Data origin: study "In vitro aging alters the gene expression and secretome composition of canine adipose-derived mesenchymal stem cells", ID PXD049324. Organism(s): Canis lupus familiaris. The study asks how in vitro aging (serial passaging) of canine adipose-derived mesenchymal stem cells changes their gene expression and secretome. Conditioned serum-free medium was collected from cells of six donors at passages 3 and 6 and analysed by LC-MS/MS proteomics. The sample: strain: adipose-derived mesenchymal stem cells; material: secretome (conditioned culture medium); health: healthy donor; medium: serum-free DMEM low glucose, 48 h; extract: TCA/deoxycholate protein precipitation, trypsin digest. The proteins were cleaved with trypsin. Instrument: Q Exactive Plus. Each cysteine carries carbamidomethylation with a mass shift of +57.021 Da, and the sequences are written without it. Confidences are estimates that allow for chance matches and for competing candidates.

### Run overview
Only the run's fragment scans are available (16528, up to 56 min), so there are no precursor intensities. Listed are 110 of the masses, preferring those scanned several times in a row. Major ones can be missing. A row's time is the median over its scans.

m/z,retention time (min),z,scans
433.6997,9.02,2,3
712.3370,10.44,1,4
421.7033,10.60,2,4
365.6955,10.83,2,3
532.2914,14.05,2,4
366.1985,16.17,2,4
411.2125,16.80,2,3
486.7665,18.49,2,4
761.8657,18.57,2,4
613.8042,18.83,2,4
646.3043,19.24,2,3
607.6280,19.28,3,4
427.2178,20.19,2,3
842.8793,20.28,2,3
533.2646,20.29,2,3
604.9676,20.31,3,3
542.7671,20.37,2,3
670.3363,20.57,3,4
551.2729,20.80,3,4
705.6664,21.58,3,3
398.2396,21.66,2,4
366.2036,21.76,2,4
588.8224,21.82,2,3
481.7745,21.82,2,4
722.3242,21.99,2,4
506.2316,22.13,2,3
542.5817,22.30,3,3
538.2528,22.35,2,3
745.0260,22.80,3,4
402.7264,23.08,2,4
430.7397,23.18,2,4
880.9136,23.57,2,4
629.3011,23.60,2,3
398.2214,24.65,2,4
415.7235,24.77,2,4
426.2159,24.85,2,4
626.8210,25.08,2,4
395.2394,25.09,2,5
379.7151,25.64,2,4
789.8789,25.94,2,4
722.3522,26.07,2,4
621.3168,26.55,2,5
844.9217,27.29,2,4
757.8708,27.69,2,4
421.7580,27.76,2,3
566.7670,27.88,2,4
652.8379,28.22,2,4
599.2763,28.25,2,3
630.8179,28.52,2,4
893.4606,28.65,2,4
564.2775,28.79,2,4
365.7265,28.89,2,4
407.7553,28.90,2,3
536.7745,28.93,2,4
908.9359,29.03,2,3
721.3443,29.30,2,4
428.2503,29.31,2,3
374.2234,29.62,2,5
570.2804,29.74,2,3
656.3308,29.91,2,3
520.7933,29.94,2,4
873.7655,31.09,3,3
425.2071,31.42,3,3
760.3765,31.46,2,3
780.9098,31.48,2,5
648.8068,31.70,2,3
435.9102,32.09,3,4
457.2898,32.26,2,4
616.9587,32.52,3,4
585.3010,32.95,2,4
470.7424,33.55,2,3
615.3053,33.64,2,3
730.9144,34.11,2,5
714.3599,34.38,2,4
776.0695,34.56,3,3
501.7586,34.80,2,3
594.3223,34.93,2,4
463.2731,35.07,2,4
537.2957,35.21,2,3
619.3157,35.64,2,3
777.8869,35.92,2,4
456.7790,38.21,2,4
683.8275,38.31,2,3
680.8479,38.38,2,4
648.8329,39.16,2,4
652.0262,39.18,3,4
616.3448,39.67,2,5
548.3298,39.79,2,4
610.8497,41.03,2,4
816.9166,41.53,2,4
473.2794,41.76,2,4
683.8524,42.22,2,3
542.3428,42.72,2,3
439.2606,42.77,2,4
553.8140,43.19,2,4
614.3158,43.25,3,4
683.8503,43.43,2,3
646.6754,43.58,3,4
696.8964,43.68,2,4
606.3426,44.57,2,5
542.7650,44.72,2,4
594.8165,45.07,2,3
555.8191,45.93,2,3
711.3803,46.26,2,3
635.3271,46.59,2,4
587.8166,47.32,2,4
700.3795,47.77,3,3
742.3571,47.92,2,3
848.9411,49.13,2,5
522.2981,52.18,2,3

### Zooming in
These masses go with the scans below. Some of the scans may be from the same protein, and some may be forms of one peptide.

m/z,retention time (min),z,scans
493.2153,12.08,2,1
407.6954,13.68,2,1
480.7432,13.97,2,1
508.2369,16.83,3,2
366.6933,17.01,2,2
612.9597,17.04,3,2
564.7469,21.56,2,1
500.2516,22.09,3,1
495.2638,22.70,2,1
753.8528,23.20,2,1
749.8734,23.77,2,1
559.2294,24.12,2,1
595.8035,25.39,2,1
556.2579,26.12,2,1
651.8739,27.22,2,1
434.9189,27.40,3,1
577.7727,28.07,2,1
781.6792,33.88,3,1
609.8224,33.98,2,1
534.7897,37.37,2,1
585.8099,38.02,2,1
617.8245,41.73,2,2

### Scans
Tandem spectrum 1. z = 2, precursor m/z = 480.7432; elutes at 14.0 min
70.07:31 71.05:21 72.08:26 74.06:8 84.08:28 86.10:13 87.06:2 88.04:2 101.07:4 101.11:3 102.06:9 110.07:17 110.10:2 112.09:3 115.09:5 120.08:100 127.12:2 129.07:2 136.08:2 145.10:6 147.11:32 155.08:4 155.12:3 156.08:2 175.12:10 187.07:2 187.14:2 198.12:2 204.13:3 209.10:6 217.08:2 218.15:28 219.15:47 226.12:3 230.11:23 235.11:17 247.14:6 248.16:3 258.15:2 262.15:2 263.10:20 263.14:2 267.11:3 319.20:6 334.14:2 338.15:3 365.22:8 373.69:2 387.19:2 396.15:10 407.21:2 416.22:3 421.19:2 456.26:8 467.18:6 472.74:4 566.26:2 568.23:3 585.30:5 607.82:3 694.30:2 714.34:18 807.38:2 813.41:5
Suggested sequence: FVEEHATK 0.99
Source protein: Protein disulfide-isomerase A4 (PDIA4, A0A8I3RYV6)
Matched peaks: {"immonium V": 72.08, "immonium T": 74.06, "immonium K-NH3": 84.08, "immonium K": 101.11, "immonium E": 102.06, "immonium H": 110.07, "immonium F": 120.08, "y1": 147.11, "internal HA": 209.10, "a2": 219.15, "b2": 247.14, "y2": 248.16, "internal EH": 267.11, "y3": 319.20, "internal EHA": 338.15, "internal EEH": 396.15, "y7(2+)": 407.21, "y4": 456.26, "y5": 585.30, "y6": 714.34, "y7": 813.41}

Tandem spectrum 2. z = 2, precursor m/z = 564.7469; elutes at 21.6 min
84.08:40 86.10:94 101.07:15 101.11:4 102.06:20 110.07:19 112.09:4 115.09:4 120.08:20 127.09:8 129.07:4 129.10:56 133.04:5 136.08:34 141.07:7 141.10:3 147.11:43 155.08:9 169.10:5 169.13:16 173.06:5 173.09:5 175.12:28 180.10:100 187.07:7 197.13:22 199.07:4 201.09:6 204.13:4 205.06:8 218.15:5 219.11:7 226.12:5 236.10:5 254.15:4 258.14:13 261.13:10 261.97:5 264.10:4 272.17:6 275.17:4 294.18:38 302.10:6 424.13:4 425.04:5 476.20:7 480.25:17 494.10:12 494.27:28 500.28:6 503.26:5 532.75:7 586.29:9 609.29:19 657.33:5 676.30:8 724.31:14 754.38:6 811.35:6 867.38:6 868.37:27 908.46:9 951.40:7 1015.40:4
Suggested sequence: LM[Oxidation]GSN[Deamidated]EGEFK 0.99
Source protein: Collagen type III alpha 1 chain (COL3A1, A0A8C0MYN9)
Matched peaks: {"immonium K-NH3": 84.08, "immonium L/I": 86.10, "immonium K": 101.11, "immonium E": 102.06, "immonium F": 120.08, "y1-H2O": 129.10, "y1": 147.11, "b2-CH4SO": 197.13, "b3-CH4SO": 254.15, "b2": 261.13, "y2": 294.18, "internal N[Deamidated]EG": 302.10, "y4": 480.25, "p-CH4SO(2+)": 532.75, "y5": 609.29, "y6": 724.31, "y7": 811.35, "y8": 868.37, "y9-CH4SO": 951.40, "y9": 1015.40}

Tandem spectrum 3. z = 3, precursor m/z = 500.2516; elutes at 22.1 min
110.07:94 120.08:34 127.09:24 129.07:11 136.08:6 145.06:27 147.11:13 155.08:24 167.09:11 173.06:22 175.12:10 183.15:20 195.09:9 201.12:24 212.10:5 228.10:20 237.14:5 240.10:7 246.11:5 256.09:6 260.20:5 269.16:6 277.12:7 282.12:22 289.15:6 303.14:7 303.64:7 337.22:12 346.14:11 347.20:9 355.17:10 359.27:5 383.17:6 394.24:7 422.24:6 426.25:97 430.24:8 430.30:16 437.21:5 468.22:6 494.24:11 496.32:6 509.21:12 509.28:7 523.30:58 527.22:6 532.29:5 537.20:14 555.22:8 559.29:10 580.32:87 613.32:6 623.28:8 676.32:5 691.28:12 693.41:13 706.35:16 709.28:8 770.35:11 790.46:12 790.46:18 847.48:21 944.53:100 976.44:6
Suggested sequence: DGTSGHPGPIGPPGPR 0.99
Source protein: Collagen type III alpha 1 chain (COL3A1, A0A8C0MYN9)
Matched peaks: {"immonium H": 110.07, "internal PG-CO": 127.09, "a2": 145.06, "internal PG": 155.08, "internal GH-CO": 167.09, "b2": 173.06, "y1": 175.12, "internal GH": 195.09, "a3": 246.11, "b3-H2O": 256.09, "internal SGH": 282.12, "b8-H2O(2+)": 346.14, "y7(2+)": 347.20, "internal TSGH": 383.17, "internal PGPIG": 422.24, "y4": 426.25, "y5": 523.30, "a6": 527.22, "b6-H2O": 537.20, "b6": 555.22, "y6": 580.32, "y13(2+)": 613.32, "b8-H2O": 691.28, "y7": 693.41, "b8": 709.28, "y8": 790.46, "y9": 847.48, "y10": 944.53, "b11": 976.44}

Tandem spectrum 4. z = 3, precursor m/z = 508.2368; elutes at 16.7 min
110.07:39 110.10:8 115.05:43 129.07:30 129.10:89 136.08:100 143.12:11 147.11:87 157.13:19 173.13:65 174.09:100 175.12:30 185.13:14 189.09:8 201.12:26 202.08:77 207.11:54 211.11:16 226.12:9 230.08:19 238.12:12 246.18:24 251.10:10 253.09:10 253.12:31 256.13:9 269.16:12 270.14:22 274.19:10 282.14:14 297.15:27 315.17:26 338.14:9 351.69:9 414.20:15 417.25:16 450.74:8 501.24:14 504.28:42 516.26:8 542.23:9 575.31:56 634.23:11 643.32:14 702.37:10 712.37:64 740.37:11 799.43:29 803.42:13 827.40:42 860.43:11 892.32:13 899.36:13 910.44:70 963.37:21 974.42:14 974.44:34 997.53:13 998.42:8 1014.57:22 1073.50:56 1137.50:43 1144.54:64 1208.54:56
Suggested sequence: NSIAYM[Oxidation]DHASGNVK 0.99
Source protein: Collagen type III alpha 1 chain (COL3A1, A0A8C0MYN9)
Matched peaks: {"immonium H": 110.07, "y1-H2O": 129.10, "immonium Y": 136.08, "y1": 147.11, "internal IA-CO": 157.13, "internal SI-CO": 173.13, "a2": 174.09, "internal IA": 185.13, "internal SI": 201.12, "b2": 202.08, "y2": 246.18, "internal DH": 253.09, "b3-H2O": 297.15, "b3": 315.17, "y8(2+)": 414.20, "y4": 417.25, "y5": 504.28, "y6": 575.31, "y7": 712.37, "y8": 827.40, "y9-CH4SO": 910.44, "y9": 974.44, "y10-CH4SO": 1073.50, "y10": 1137.50, "y11-CH4SO": 1144.54, "y11": 1208.54}

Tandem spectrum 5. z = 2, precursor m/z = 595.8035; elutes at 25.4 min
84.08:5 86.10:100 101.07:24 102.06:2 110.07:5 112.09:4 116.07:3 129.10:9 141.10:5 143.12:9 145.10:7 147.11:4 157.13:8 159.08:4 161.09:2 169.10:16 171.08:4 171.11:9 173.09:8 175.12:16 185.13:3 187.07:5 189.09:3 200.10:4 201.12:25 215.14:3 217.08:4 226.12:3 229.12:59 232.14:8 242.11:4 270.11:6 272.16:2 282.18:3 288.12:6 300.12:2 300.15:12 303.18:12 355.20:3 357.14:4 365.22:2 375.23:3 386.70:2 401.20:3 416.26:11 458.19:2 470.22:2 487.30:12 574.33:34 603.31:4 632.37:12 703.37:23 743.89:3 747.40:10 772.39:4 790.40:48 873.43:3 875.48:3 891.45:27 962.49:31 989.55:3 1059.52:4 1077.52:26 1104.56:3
Suggested sequence: IDATSESALAGR 0.99
Source protein: Protein disulfide-isomerase A4 (PDIA4, A0A8I3RYV6)
Matched peaks: {"immonium L/I": 86.10, "immonium E": 102.06, "immonium R-NH3": 112.09, "internal AT-CO": 145.10, "internal AL-CO": 157.13, "internal SA": 159.08, "internal TS-CO": 161.09, "internal TS-H2O": 171.08, "internal AT": 173.09, "y1": 175.12, "internal AL": 185.13, "internal DA": 187.07, "internal TS": 189.09, "a2": 201.12, "internal SE": 217.08, "b2": 229.12, "y2": 232.14, "internal DAT-H2O": 270.11, "a3": 272.16, "internal DAT": 288.12, "b3": 300.15, "y3": 303.18, "y8-H2O(2+)": 386.70, "b4": 401.20, "y4": 416.26, "b5-H2O": 470.22, "y5": 487.30, "y6": 574.33, "y7": 703.37, "y8-H2O": 772.39, "y8": 790.40, "y9": 891.45, "y10": 962.49, "y11": 1077.52}
Apparently also in the isolation window: VAQPAITDNKDGTVTVR, charge 3, m/z 595.66; its peaks: b2 171.11, y3 375.23, y6 632.37, y7 747.40, y10 1104.56

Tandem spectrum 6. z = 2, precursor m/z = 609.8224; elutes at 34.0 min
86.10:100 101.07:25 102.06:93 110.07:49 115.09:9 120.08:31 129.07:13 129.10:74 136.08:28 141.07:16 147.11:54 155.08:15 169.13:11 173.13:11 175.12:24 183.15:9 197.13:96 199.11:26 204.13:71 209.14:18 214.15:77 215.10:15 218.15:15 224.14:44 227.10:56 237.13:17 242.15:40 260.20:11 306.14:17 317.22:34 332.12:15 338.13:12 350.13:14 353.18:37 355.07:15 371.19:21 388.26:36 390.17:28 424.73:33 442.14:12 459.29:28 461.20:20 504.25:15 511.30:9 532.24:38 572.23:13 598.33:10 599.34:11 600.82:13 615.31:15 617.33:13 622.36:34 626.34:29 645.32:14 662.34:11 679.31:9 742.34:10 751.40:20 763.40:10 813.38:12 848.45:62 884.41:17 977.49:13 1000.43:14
Suggested sequence: QLEPEYAALGK 0.99
Source protein: Protein disulfide-isomerase A4 (PDIA4, A0A8I3RYV6)
Matched peaks: {"immonium L/I": 86.10, "a1": 101.07, "immonium E": 102.06, "y1-H2O": 129.10, "immonium Y": 136.08, "y1": 147.11, "internal EP-CO": 199.11, "y2": 204.13, "a2": 214.15, "b2-H2O": 224.14, "internal EP": 227.10, "b2": 242.15, "internal YAA": 306.14, "y3": 317.22, "b3-H2O": 353.18, "b3": 371.19, "y4": 388.26, "internal PEY": 390.17, "y8(2+)": 424.73, "y5": 459.29, "internal PEYA": 461.20, "internal PEYAA": 532.24, "p-H2O(2+)": 600.82, "y6": 622.36, "internal PEYAAL": 645.32, "b6-H2O": 742.34, "y7": 751.40, "b7-H2O": 813.38, "y8": 848.45, "b8-H2O": 884.41, "y9": 977.49}

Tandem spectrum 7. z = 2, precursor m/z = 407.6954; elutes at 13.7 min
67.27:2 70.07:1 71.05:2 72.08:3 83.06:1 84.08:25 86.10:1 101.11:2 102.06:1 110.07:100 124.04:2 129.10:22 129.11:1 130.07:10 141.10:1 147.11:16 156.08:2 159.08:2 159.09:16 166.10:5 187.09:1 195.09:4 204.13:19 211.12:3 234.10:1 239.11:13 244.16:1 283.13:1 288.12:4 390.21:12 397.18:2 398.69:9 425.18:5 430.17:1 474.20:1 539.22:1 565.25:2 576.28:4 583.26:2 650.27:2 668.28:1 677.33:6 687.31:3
Suggested sequence: HTGEWGK 0.99
Source protein: Collagen type III alpha 1 chain (COL3A1, A0A8C0MYN9)
Matched peaks: {"immonium K-NH3": 84.08, "immonium K": 101.11, "immonium E": 102.06, "immonium H": 110.07, "y1-H2O": 129.10, "y1": 147.11, "internal TG": 159.08, "immonium W": 159.09, "y2": 204.13, "a2": 211.12, "b2": 239.11, "internal TGE": 288.12, "y3": 390.21, "a4": 397.18, "p-H2O(2+)": 398.69, "b4": 425.18, "internal GEWG": 430.17, "internal TGEW": 474.20, "y5": 576.28, "b6-H2O": 650.27, "b6": 668.28, "y6": 677.33}

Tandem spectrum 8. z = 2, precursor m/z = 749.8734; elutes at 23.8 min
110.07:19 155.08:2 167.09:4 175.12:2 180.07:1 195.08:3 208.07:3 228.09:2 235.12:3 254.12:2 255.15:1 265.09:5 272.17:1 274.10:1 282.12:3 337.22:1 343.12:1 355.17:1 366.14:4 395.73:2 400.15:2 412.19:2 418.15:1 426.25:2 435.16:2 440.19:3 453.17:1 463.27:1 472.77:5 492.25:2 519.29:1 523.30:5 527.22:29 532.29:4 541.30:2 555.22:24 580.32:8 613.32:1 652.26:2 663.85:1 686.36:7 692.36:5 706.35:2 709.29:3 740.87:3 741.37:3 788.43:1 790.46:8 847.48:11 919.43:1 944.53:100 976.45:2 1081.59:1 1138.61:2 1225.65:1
Same neutral mass as scan 3, at another charge, but 2 min later. Shared peaks include scan 3's b11, y4, y5, y6, y8, y9, y10 and y13(2+).
Suggested sequence: DGTSGHPGPIGPPGPR 0.99
Source protein: Collagen type III alpha 1 chain (COL3A1, A0A8C0MYN9)
Matched peaks: {"immonium H": 110.07, "internal HP": 235.12, "y2-NH3": 255.15, "y2": 272.17, "b3": 274.10, "internal SGH": 282.12, "b4-H2O": 343.12, "y8(2+)": 395.73, "b5-H2O": 400.15, "b5": 418.15, "y4": 426.25, "y10(2+)": 472.77, "internal PGPIGP": 519.29, "y5": 523.30, "a6": 527.22, "y11(2+)": 541.30, "b6": 555.22, "y6": 580.32, "y13(2+)": 613.32, "b7": 652.26, "y14(2+)": 663.85, "y15(2+)": 692.36, "b8": 709.29, "p-H2O(2+)": 740.87, "p-NH3(2+)": 741.37, "y8": 790.46, "y9": 847.48, "b10": 919.43, "y10": 944.53, "b11": 976.45, "y11": 1081.59, "y12": 1138.61, "y13": 1225.65}

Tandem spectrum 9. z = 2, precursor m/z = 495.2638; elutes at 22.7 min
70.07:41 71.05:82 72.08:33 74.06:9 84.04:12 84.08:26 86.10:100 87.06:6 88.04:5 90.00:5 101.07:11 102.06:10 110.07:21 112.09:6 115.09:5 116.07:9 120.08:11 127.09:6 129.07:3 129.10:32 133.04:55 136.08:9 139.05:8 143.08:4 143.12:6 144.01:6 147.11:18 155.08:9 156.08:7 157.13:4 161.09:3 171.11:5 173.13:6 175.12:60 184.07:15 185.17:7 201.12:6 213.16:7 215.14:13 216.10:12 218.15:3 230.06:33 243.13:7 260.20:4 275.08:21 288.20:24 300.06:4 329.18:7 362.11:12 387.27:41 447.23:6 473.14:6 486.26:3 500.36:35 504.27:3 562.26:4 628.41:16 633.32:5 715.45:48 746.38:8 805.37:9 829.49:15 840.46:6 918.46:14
Suggested sequence: CNSQIVIR 0.99
Source protein: Metalloproteinase inhibitor 1 (TIMP1, P81546)
Matched peaks: {"immonium V": 72.08, "immonium Q-NH3": 84.04, "immonium L/I": 86.10, "immonium N": 87.06, "immonium Q": 101.07, "immonium R-NH3": 112.09, "a1": 133.04, "y1": 175.12, "internal IV-CO": 185.17, "internal IV": 213.16, "internal SQ": 216.10, "b2": 275.08, "y2": 288.20, "internal SQI": 329.18, "b3": 362.11, "y3": 387.27, "b4-NH3": 473.14, "p-H2O(2+)": 486.26, "y4": 500.36, "y5": 628.41, "y6": 715.45, "y7": 829.49}

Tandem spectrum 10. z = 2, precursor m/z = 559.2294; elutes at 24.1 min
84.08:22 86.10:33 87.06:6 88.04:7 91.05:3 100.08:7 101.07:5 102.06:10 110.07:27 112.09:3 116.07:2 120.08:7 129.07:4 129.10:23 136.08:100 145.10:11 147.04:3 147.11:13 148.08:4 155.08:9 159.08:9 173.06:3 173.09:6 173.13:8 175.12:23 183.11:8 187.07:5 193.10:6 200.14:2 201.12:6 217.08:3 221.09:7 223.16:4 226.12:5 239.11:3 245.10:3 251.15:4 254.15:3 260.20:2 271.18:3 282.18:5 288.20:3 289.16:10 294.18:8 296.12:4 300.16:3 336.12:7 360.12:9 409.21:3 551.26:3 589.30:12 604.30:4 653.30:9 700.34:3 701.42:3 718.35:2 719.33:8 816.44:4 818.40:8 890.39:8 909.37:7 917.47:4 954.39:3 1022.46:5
Suggested sequence: YGDEPM[Oxidation]DFK 0.80; alternatively YGDEP[Oxidation]MDFK 0.10
Positional isomers that this scan does not fully resolve.
Source protein: Collagen type III alpha 1 chain (COL3A1, A0A8C0MYN9)
Matched peaks (first sequence): {"immonium K-NH3": 84.08, "immonium D": 88.04, "immonium E": 102.06, "immonium F": 120.08, "y1-H2O": 129.10, "immonium Y": 136.08, "y1": 147.11, "a2": 193.10, "b2": 221.09, "y2": 294.18, "b3": 336.12, "internal PM[Oxidation]D": 360.12, "y3": 409.21, "y5-CH4SO": 589.30, "y5": 653.30, "y8-CH4SO": 890.39, "y8": 954.39}

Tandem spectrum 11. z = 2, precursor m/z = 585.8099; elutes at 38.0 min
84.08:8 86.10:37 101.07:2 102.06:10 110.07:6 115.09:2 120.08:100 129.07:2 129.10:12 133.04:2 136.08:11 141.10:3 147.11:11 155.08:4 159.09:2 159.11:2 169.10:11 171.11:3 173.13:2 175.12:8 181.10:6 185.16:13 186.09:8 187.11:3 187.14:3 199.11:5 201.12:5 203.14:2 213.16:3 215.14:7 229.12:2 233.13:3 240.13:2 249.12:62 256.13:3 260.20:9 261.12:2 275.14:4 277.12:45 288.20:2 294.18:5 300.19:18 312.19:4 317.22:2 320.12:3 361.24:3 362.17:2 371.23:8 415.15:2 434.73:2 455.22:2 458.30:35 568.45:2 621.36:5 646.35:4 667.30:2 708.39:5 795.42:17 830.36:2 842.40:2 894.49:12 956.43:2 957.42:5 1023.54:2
Suggested sequence: FEVSSYPTLK 0.90
Source protein: Protein disulfide-isomerase A4 (PDIA4, A0A8I3RYV6)
Matched peaks: {"immonium K-NH3": 84.08, "immonium L/I": 86.10, "immonium E": 102.06, "immonium F": 120.08, "y1-H2O": 129.10, "immonium Y": 136.08, "y1": 147.11, "internal VS-CO": 159.11, "internal VS-H2O": 169.10, "internal PT-CO": 171.11, "internal PT-H2O": 181.10, "internal VS": 187.11, "internal TL-CO": 187.14, "internal PT": 199.11, "internal EV-CO": 201.12, "internal TL": 215.14, "internal EV": 229.12, "internal YP-CO": 233.13, "a2": 249.12, "y2": 260.20, "internal YP": 261.12, "b2": 277.12, "internal PTL-H2O": 294.18, "internal PTL": 312.19, "y3": 361.24, "internal YPT": 362.17, "y4": 458.30, "y5": 621.36, "y6": 708.39, "y7": 795.42, "y8": 894.49, "y9": 1023.54}

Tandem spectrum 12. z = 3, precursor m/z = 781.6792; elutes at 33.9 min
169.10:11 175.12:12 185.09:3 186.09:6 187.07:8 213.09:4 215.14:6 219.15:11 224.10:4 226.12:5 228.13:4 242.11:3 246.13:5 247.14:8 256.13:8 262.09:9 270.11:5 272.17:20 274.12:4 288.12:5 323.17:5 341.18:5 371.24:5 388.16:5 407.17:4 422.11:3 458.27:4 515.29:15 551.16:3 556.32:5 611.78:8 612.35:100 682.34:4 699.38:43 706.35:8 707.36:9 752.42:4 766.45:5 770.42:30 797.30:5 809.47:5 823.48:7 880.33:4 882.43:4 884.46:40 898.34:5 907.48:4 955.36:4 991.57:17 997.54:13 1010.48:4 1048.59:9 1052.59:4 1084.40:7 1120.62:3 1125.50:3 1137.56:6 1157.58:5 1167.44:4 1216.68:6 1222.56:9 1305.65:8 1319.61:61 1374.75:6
Suggested sequence: VFCNM[Oxidation]ETGETCLNASPGSVPR with an M+1 precursor 0.99
Source protein: Collagen type III alpha 1 chain (COL3A1, A0A8C0MYN9)
Matched peaks: {"y1": 175.12, "internal SP": 185.09, "internal NA": 186.09, "internal GE": 187.07, "a2": 219.15, "internal SPG-H2O": 224.10, "internal LN": 228.13, "internal SPG": 242.11, "internal CL-CO": 246.13, "b2": 247.14, "internal ASP": 256.13, "internal NM[Oxidation]": 262.09, "internal ETG-H2O": 270.11, "y2": 272.17, "internal CL": 274.12, "internal ETG": 288.12, "y7-H2O(2+)": 341.18, "y3": 371.24, "internal CLN": 388.16, "b3": 407.17, "internal CNM[Oxidation]": 422.11, "y4": 458.27, "y5": 515.29, "internal CNM[Oxidation]E": 551.16, "y6": 612.35, "y7": 699.38, "y8": 770.42, "b6": 797.30, "b7-H2O": 880.33, "y9": 884.46, "b7": 898.34, "b8": 955.36, "y10": 997.54, "b9": 1084.40, "y11": 1157.58, "b10-H2O": 1167.44}

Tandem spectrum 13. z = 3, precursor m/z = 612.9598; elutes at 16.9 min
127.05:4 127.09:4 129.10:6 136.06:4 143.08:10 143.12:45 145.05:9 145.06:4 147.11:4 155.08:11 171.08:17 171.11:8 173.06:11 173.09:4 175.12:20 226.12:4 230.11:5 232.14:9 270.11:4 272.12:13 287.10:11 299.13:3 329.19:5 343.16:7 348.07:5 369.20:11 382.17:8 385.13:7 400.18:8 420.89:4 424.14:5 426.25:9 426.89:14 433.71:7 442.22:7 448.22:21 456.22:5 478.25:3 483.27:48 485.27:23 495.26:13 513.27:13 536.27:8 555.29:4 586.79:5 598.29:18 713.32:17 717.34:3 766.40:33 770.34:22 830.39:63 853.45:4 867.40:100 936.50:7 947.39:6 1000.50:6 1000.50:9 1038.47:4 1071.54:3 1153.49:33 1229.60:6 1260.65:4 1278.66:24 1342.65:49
Suggested sequence: unknown

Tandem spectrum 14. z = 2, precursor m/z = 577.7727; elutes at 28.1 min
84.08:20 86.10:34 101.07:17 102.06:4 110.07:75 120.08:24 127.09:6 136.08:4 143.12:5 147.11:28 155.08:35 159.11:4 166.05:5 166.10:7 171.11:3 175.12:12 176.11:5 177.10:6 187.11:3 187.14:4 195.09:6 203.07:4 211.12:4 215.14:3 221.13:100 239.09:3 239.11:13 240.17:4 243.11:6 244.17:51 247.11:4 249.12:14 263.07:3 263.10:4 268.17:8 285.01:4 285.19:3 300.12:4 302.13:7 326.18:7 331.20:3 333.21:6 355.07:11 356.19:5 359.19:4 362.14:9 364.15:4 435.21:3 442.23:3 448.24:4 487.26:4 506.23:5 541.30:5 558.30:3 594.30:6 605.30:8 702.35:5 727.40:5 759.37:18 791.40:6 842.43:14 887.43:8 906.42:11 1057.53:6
Suggested sequence: TFDSVVM[Oxidation]DPK 0.99
Source protein: Protein disulfide-isomerase A4 (PDIA4, A0A8I3RYV6)
Matched peaks: {"immonium K-NH3": 84.08, "immonium F": 120.08, "y1": 147.11, "a2": 221.13, "y2": 244.17, "b2": 249.12, "internal DSV": 302.13, "y3": 359.19, "internal VM[Oxidation]D": 362.14, "b3": 364.15, "y4-CH4SO": 442.23, "y4": 506.23, "y5-CH4SO": 541.30, "y5": 605.30, "y7-CH4SO": 727.40, "y7": 791.40, "y8-CH4SO": 842.43, "y8": 906.42}

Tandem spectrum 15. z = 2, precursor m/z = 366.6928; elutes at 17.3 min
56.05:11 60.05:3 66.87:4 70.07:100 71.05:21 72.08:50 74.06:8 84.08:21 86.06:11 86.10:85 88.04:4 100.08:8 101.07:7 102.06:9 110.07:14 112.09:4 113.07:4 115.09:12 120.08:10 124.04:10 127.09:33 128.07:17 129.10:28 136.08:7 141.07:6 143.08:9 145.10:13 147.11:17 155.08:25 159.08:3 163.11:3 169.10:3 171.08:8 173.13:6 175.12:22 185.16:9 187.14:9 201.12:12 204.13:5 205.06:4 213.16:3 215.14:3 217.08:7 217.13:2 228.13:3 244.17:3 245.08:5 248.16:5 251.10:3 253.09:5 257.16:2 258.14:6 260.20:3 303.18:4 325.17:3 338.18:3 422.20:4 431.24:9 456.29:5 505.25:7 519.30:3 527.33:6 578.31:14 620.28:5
Suggested sequence: no reliable match

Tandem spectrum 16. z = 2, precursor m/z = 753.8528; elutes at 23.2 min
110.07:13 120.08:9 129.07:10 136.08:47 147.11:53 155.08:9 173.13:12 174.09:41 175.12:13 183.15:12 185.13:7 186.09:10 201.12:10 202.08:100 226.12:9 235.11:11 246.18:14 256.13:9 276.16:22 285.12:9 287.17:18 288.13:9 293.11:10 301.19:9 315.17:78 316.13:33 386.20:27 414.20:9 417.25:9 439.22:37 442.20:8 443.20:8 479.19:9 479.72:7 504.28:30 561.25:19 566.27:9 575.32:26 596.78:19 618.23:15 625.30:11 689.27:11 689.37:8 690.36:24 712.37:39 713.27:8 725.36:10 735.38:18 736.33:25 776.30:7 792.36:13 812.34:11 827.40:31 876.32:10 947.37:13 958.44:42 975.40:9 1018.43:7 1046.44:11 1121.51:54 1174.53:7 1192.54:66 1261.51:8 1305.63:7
Compared with scan 4, the neutral mass is about 16.00 Da lighter. Shared peaks include that scan's y1, y2, y4, y5, y6, y7, y8 and y8(2+). Shifted by that mass: scan 4's y9 to 958.44, y10 to 1121.51, y11 to 1192.54.
Suggested sequence: NSIAYMDHASGNVK 0.99
Source protein: Collagen type III alpha 1 chain (COL3A1, A0A8C0MYN9)
Matched peaks: {"immonium H": 110.07, "immonium Y": 136.08, "y1": 147.11, "internal SI-CO": 173.13, "a2": 174.09, "internal IA": 185.13, "internal SI": 201.12, "b2": 202.08, "internal AY": 235.11, "y2": 246.18, "a3": 287.17, "b3": 315.17, "b4": 386.20, "y8(2+)": 414.20, "y4": 417.25, "y9(2+)": 479.72, "y5": 504.28, "y10(2+)": 561.25, "y6": 575.32, "y11(2+)": 596.78, "y7": 712.37, "y8": 827.40, "y9": 958.44, "y10": 1121.51, "y11-H2O": 1174.53, "y11": 1192.54, "y12": 1305.63}

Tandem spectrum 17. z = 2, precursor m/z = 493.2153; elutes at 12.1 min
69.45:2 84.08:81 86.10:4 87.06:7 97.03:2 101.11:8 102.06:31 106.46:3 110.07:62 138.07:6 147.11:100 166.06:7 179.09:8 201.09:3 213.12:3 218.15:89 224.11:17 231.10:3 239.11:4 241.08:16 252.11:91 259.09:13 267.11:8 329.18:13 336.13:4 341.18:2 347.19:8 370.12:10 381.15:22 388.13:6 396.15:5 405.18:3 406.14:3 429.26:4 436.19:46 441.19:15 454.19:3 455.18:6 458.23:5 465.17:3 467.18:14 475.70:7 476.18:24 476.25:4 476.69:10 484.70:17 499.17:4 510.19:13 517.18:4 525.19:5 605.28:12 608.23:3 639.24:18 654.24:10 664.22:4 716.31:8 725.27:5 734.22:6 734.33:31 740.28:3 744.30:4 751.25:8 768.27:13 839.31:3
Suggested sequence: NHEEEEAK 0.99
Source protein: Proteasome subunit alpha type-4 (PSMA4, A0A8C0Z4L7)
Matched peaks: {"immonium K-NH3": 84.08, "a1": 87.06, "immonium K": 101.11, "immonium E": 102.06, "immonium H": 110.07, "y1": 147.11, "internal EA": 201.09, "y2": 218.15, "a2": 224.11, "internal EE-CO": 231.10, "internal HE-CO": 239.11, "internal EE-H2O": 241.08, "b2": 252.11, "internal EE": 259.09, "internal HE": 267.11, "y3-H2O": 329.18, "y3": 347.19, "internal EEE-H2O": 370.12, "b3": 381.15, "internal EEE": 388.13, "internal HEE": 396.15, "y7(2+)": 436.19, "y4-H2O": 458.23, "p-NH3(2+)": 484.70, "b4": 510.19, "internal EEEE": 517.18, "internal HEEE": 525.19, "y5": 605.28, "b5": 639.24, "y6-H2O": 716.31, "y6": 734.33, "a6": 740.28, "b6-NH3": 751.25, "b6": 768.27, "b7": 839.31}

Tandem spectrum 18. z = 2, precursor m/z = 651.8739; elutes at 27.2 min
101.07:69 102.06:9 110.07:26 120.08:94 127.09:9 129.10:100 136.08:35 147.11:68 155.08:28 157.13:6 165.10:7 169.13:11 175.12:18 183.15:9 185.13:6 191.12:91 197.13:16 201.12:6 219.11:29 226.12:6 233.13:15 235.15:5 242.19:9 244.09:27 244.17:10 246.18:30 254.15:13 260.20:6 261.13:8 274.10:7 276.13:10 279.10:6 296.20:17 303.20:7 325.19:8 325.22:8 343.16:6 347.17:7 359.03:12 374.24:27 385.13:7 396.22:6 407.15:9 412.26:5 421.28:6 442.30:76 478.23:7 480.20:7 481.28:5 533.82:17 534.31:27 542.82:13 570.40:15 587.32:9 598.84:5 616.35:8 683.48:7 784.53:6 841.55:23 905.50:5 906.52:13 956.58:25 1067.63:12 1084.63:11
Suggested sequence: AFQDGTLKPVVK 0.99
Source protein: Protein disulfide-isomerase A4 (PDIA4, A0A8I3RYV6)
Matched peaks: {"immonium Q": 101.07, "immonium F": 120.08, "y1-H2O": 129.10, "y1": 147.11, "internal PV-CO": 169.13, "a2": 191.12, "internal PV": 197.13, "b2": 219.11, "internal LK": 242.19, "internal QD": 244.09, "y2": 246.18, "internal DGT": 274.10, "internal FQ": 276.13, "internal PVV": 296.20, "internal KPV": 325.22, "b3": 347.17, "y8(2+)": 421.28, "y4": 442.30, "y10-H2O(2+)": 533.82, "y10-NH3(2+)": 534.31, "y10(2+)": 542.82, "y5": 570.40, "y11(2+)": 616.35, "y6": 683.48, "y7": 784.53, "y8": 841.55, "y9": 956.58, "y10": 1084.63}

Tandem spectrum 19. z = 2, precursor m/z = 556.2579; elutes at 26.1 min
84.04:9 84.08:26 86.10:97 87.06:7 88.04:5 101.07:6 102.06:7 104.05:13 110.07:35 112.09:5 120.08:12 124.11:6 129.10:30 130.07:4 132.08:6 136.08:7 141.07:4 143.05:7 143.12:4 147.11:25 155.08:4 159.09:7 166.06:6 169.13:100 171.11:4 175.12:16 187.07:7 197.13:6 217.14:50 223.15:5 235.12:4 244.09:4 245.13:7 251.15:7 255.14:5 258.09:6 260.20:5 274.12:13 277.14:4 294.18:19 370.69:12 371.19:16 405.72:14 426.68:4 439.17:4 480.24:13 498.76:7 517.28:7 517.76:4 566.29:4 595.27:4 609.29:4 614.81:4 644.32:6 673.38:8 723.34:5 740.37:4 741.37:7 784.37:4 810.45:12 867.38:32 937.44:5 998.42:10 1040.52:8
Relative to scan 2, this peptide measures about 16.98 Da lighter. Recurring here: scan 2's y1, y2, y4 and y5. Shifted by that mass: that scan's y9 to 998.42.
Suggested sequence: LMGSNEGEFK 0.99
Source protein: Collagen type III alpha 1 chain (COL3A1, A0A8C0MYN9)
Matched peaks: {"immonium E-H2O": 84.04, "immonium K-NH3": 84.08, "immonium L/I": 86.10, "immonium N": 87.06, "immonium E": 102.06, "immonium M": 104.05, "immonium F": 120.08, "y1-H2O": 129.10, "y1": 147.11, "a2": 217.14, "b2": 245.13, "y2": 294.18, "y4": 480.24, "y5": 609.29, "y6": 723.34, "y8": 867.38, "y9": 998.42}

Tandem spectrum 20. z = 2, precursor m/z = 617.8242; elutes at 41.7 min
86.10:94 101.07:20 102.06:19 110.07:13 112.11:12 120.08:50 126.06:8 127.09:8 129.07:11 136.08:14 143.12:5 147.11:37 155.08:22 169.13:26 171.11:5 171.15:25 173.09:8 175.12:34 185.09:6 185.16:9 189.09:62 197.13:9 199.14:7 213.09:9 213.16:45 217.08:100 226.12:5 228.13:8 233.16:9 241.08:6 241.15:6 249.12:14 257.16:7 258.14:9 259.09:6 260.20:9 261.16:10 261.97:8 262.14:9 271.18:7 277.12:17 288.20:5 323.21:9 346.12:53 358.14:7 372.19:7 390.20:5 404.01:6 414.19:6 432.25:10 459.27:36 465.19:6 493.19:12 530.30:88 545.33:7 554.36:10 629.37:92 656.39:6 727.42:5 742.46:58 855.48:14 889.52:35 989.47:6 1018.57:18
Suggested sequence: SEEFLVAGNLR 0.99
Source protein: Metalloproteinase inhibitor 1 (TIMP1, P81546)
Matched peaks: {"immonium L/I": 86.10, "internal AG-CO": 101.07, "immonium E": 102.06, "immonium F": 120.08, "internal AG": 129.07, "internal VA-CO": 143.12, "internal VA": 171.11, "y1": 175.12, "internal LV-CO": 185.16, "a2": 189.09, "internal LV": 213.16, "b2": 217.08, "internal NL": 228.13, "internal FL-CO": 233.16, "internal EE-H2O": 241.08, "internal EF-CO": 249.12, "internal EE": 259.09, "internal FL": 261.16, "y2-NH3": 271.18, "internal EF": 277.12, "y2": 288.20, "b3": 346.12, "internal EFL-H2O": 372.19, "internal EFL": 390.20, "y4": 459.27, "b4": 493.19, "y5": 530.30, "y6": 629.37, "y7": 742.46, "y8": 889.52, "y9": 1018.57}

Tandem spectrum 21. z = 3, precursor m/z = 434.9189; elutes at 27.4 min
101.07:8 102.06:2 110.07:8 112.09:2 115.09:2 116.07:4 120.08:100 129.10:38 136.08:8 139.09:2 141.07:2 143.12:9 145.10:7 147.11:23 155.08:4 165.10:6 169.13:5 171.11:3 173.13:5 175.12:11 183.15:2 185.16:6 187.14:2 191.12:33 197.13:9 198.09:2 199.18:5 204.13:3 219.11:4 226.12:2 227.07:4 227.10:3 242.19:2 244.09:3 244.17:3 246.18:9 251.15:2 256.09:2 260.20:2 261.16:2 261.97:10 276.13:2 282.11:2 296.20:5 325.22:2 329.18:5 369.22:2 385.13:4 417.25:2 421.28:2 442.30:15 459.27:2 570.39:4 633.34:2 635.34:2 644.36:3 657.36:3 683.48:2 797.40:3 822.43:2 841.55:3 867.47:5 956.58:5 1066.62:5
The same neutral mass as scan 18, in a different charge state and at about the same time. The peaks in common include that scan's y1, y2, y4, y5, y6, y8, y8(2+) and y9.
Suggested sequence: AFQDGTLKPVVK 0.99
Source protein: Protein disulfide-isomerase A4 (PDIA4, A0A8I3RYV6)
Matched peaks: {"immonium Q": 101.07, "immonium F": 120.08, "y1-H2O": 129.10, "y1": 147.11, "internal PV-CO": 169.13, "y3(2+)": 173.13, "a2": 191.12, "internal PV": 197.13, "b2": 219.11, "internal LK": 242.19, "internal QD": 244.09, "y2": 246.18, "internal FQ": 276.13, "internal PVV": 296.20, "internal KPV": 325.22, "y8(2+)": 421.28, "y4": 442.30, "y5": 570.39, "y6": 683.48, "y8": 841.55, "y9": 956.58, "y10-H2O": 1066.62}

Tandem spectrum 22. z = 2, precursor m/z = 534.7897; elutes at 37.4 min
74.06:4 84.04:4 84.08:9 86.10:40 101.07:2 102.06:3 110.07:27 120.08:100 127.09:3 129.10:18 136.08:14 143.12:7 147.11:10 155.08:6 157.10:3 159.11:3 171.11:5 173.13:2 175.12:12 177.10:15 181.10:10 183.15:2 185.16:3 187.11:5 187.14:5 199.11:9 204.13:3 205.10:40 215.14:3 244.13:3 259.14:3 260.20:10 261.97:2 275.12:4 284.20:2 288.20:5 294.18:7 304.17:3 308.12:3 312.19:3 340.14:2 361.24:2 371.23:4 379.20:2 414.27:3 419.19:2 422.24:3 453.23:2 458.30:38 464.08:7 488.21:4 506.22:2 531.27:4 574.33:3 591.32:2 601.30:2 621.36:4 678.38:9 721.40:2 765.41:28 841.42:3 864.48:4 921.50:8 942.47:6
Suggested sequence: FGVSGYPTIK 0.99
Source protein: Protein disulfide-isomerase A4 (PDIA4, A0A8I3RYV6)
Matched peaks: {"immonium T": 74.06, "immonium K-NH3": 84.08, "immonium L/I": 86.10, "immonium F": 120.08, "y1-H2O": 129.10, "immonium Y": 136.08, "y1": 147.11, "internal GV": 157.10, "internal VS-CO": 159.11, "internal PT-CO": 171.11, "a2": 177.10, "internal PT-H2O": 181.10, "internal VS": 187.11, "internal TI-CO": 187.14, "internal PT": 199.11, "b2": 205.10, "internal TI": 215.14, "internal GVS": 244.13, "y2": 260.20, "internal PTI-H2O": 294.18, "b3": 304.17, "internal SGY": 308.12, "internal PTI": 312.19, "y3": 361.24, "internal GYPT": 419.19, "y4": 458.30, "y5": 621.36, "y6": 678.38, "y7": 765.41, "y8": 864.48, "y9": 921.50}

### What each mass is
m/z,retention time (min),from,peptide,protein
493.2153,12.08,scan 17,NHEEEEAK,PSMA4
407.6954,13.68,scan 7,HTGEWGK,COL3A1
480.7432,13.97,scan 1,FVEEHATK,PDIA4
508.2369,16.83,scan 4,NSIAYM[Oxidation]DHASGNVK,COL3A1
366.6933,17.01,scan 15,unassigned,-
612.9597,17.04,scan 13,unassigned,-
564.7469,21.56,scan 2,LM[Oxidation]GSN[Deamidated]EGEFK,COL3A1
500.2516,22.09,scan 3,DGTSGHPGPIGPPGPR,COL3A1
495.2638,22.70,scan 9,CNSQIVIR,TIMP1
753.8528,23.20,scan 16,NSIAYMDHASGNVK,COL3A1
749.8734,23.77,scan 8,DGTSGHPGPIGPPGPR,COL3A1
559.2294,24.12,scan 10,YGDEPM[Oxidation]DFK (site uncertain),COL3A1
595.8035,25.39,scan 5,IDATSESALAGR,PDIA4
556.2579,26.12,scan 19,LMGSNEGEFK,COL3A1
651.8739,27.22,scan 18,AFQDGTLKPVVK,PDIA4
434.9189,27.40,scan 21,AFQDGTLKPVVK,PDIA4
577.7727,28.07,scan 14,TFDSVVM[Oxidation]DPK,PDIA4
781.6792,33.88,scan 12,VFCNM[Oxidation]ETGETCLNASPGSVPR with an M+1 precursor,COL3A1
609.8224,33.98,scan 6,QLEPEYAALGK,PDIA4
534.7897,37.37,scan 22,FGVSGYPTIK,PDIA4
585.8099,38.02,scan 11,FEVSSYPTLK,PDIA4
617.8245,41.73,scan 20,SEEFLVAGNLR,TIMP1

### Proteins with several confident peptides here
- Scans 1, 5, 6, 11, 14, 18, 21 and 22: 7 peptides of Protein disulfide-isomerase A4 (PDIA4, A0A8I3RYV6). These scans cover residues 117-138, 244-253, 495-506, 525-534, 551-561 and 621-628 of its 636 residues.
- Scans 2, 3, 4, 7, 8, 10, 12, 16 and 19: 6 peptides of Collagen type III alpha 1 chain (COL3A1, A0A8C0MYN9). These scans cover residues 1151-1166, 1219-1227, 1291-1311, 1373-1386, 1391-1400 and 1419-1425 of its 1465 residues.
- Scans 9 and 20: 2 peptides of Metalloproteinase inhibitor 1 (TIMP1, P81546). These scans cover residues 36-43 and 103-113 of its 207 residues.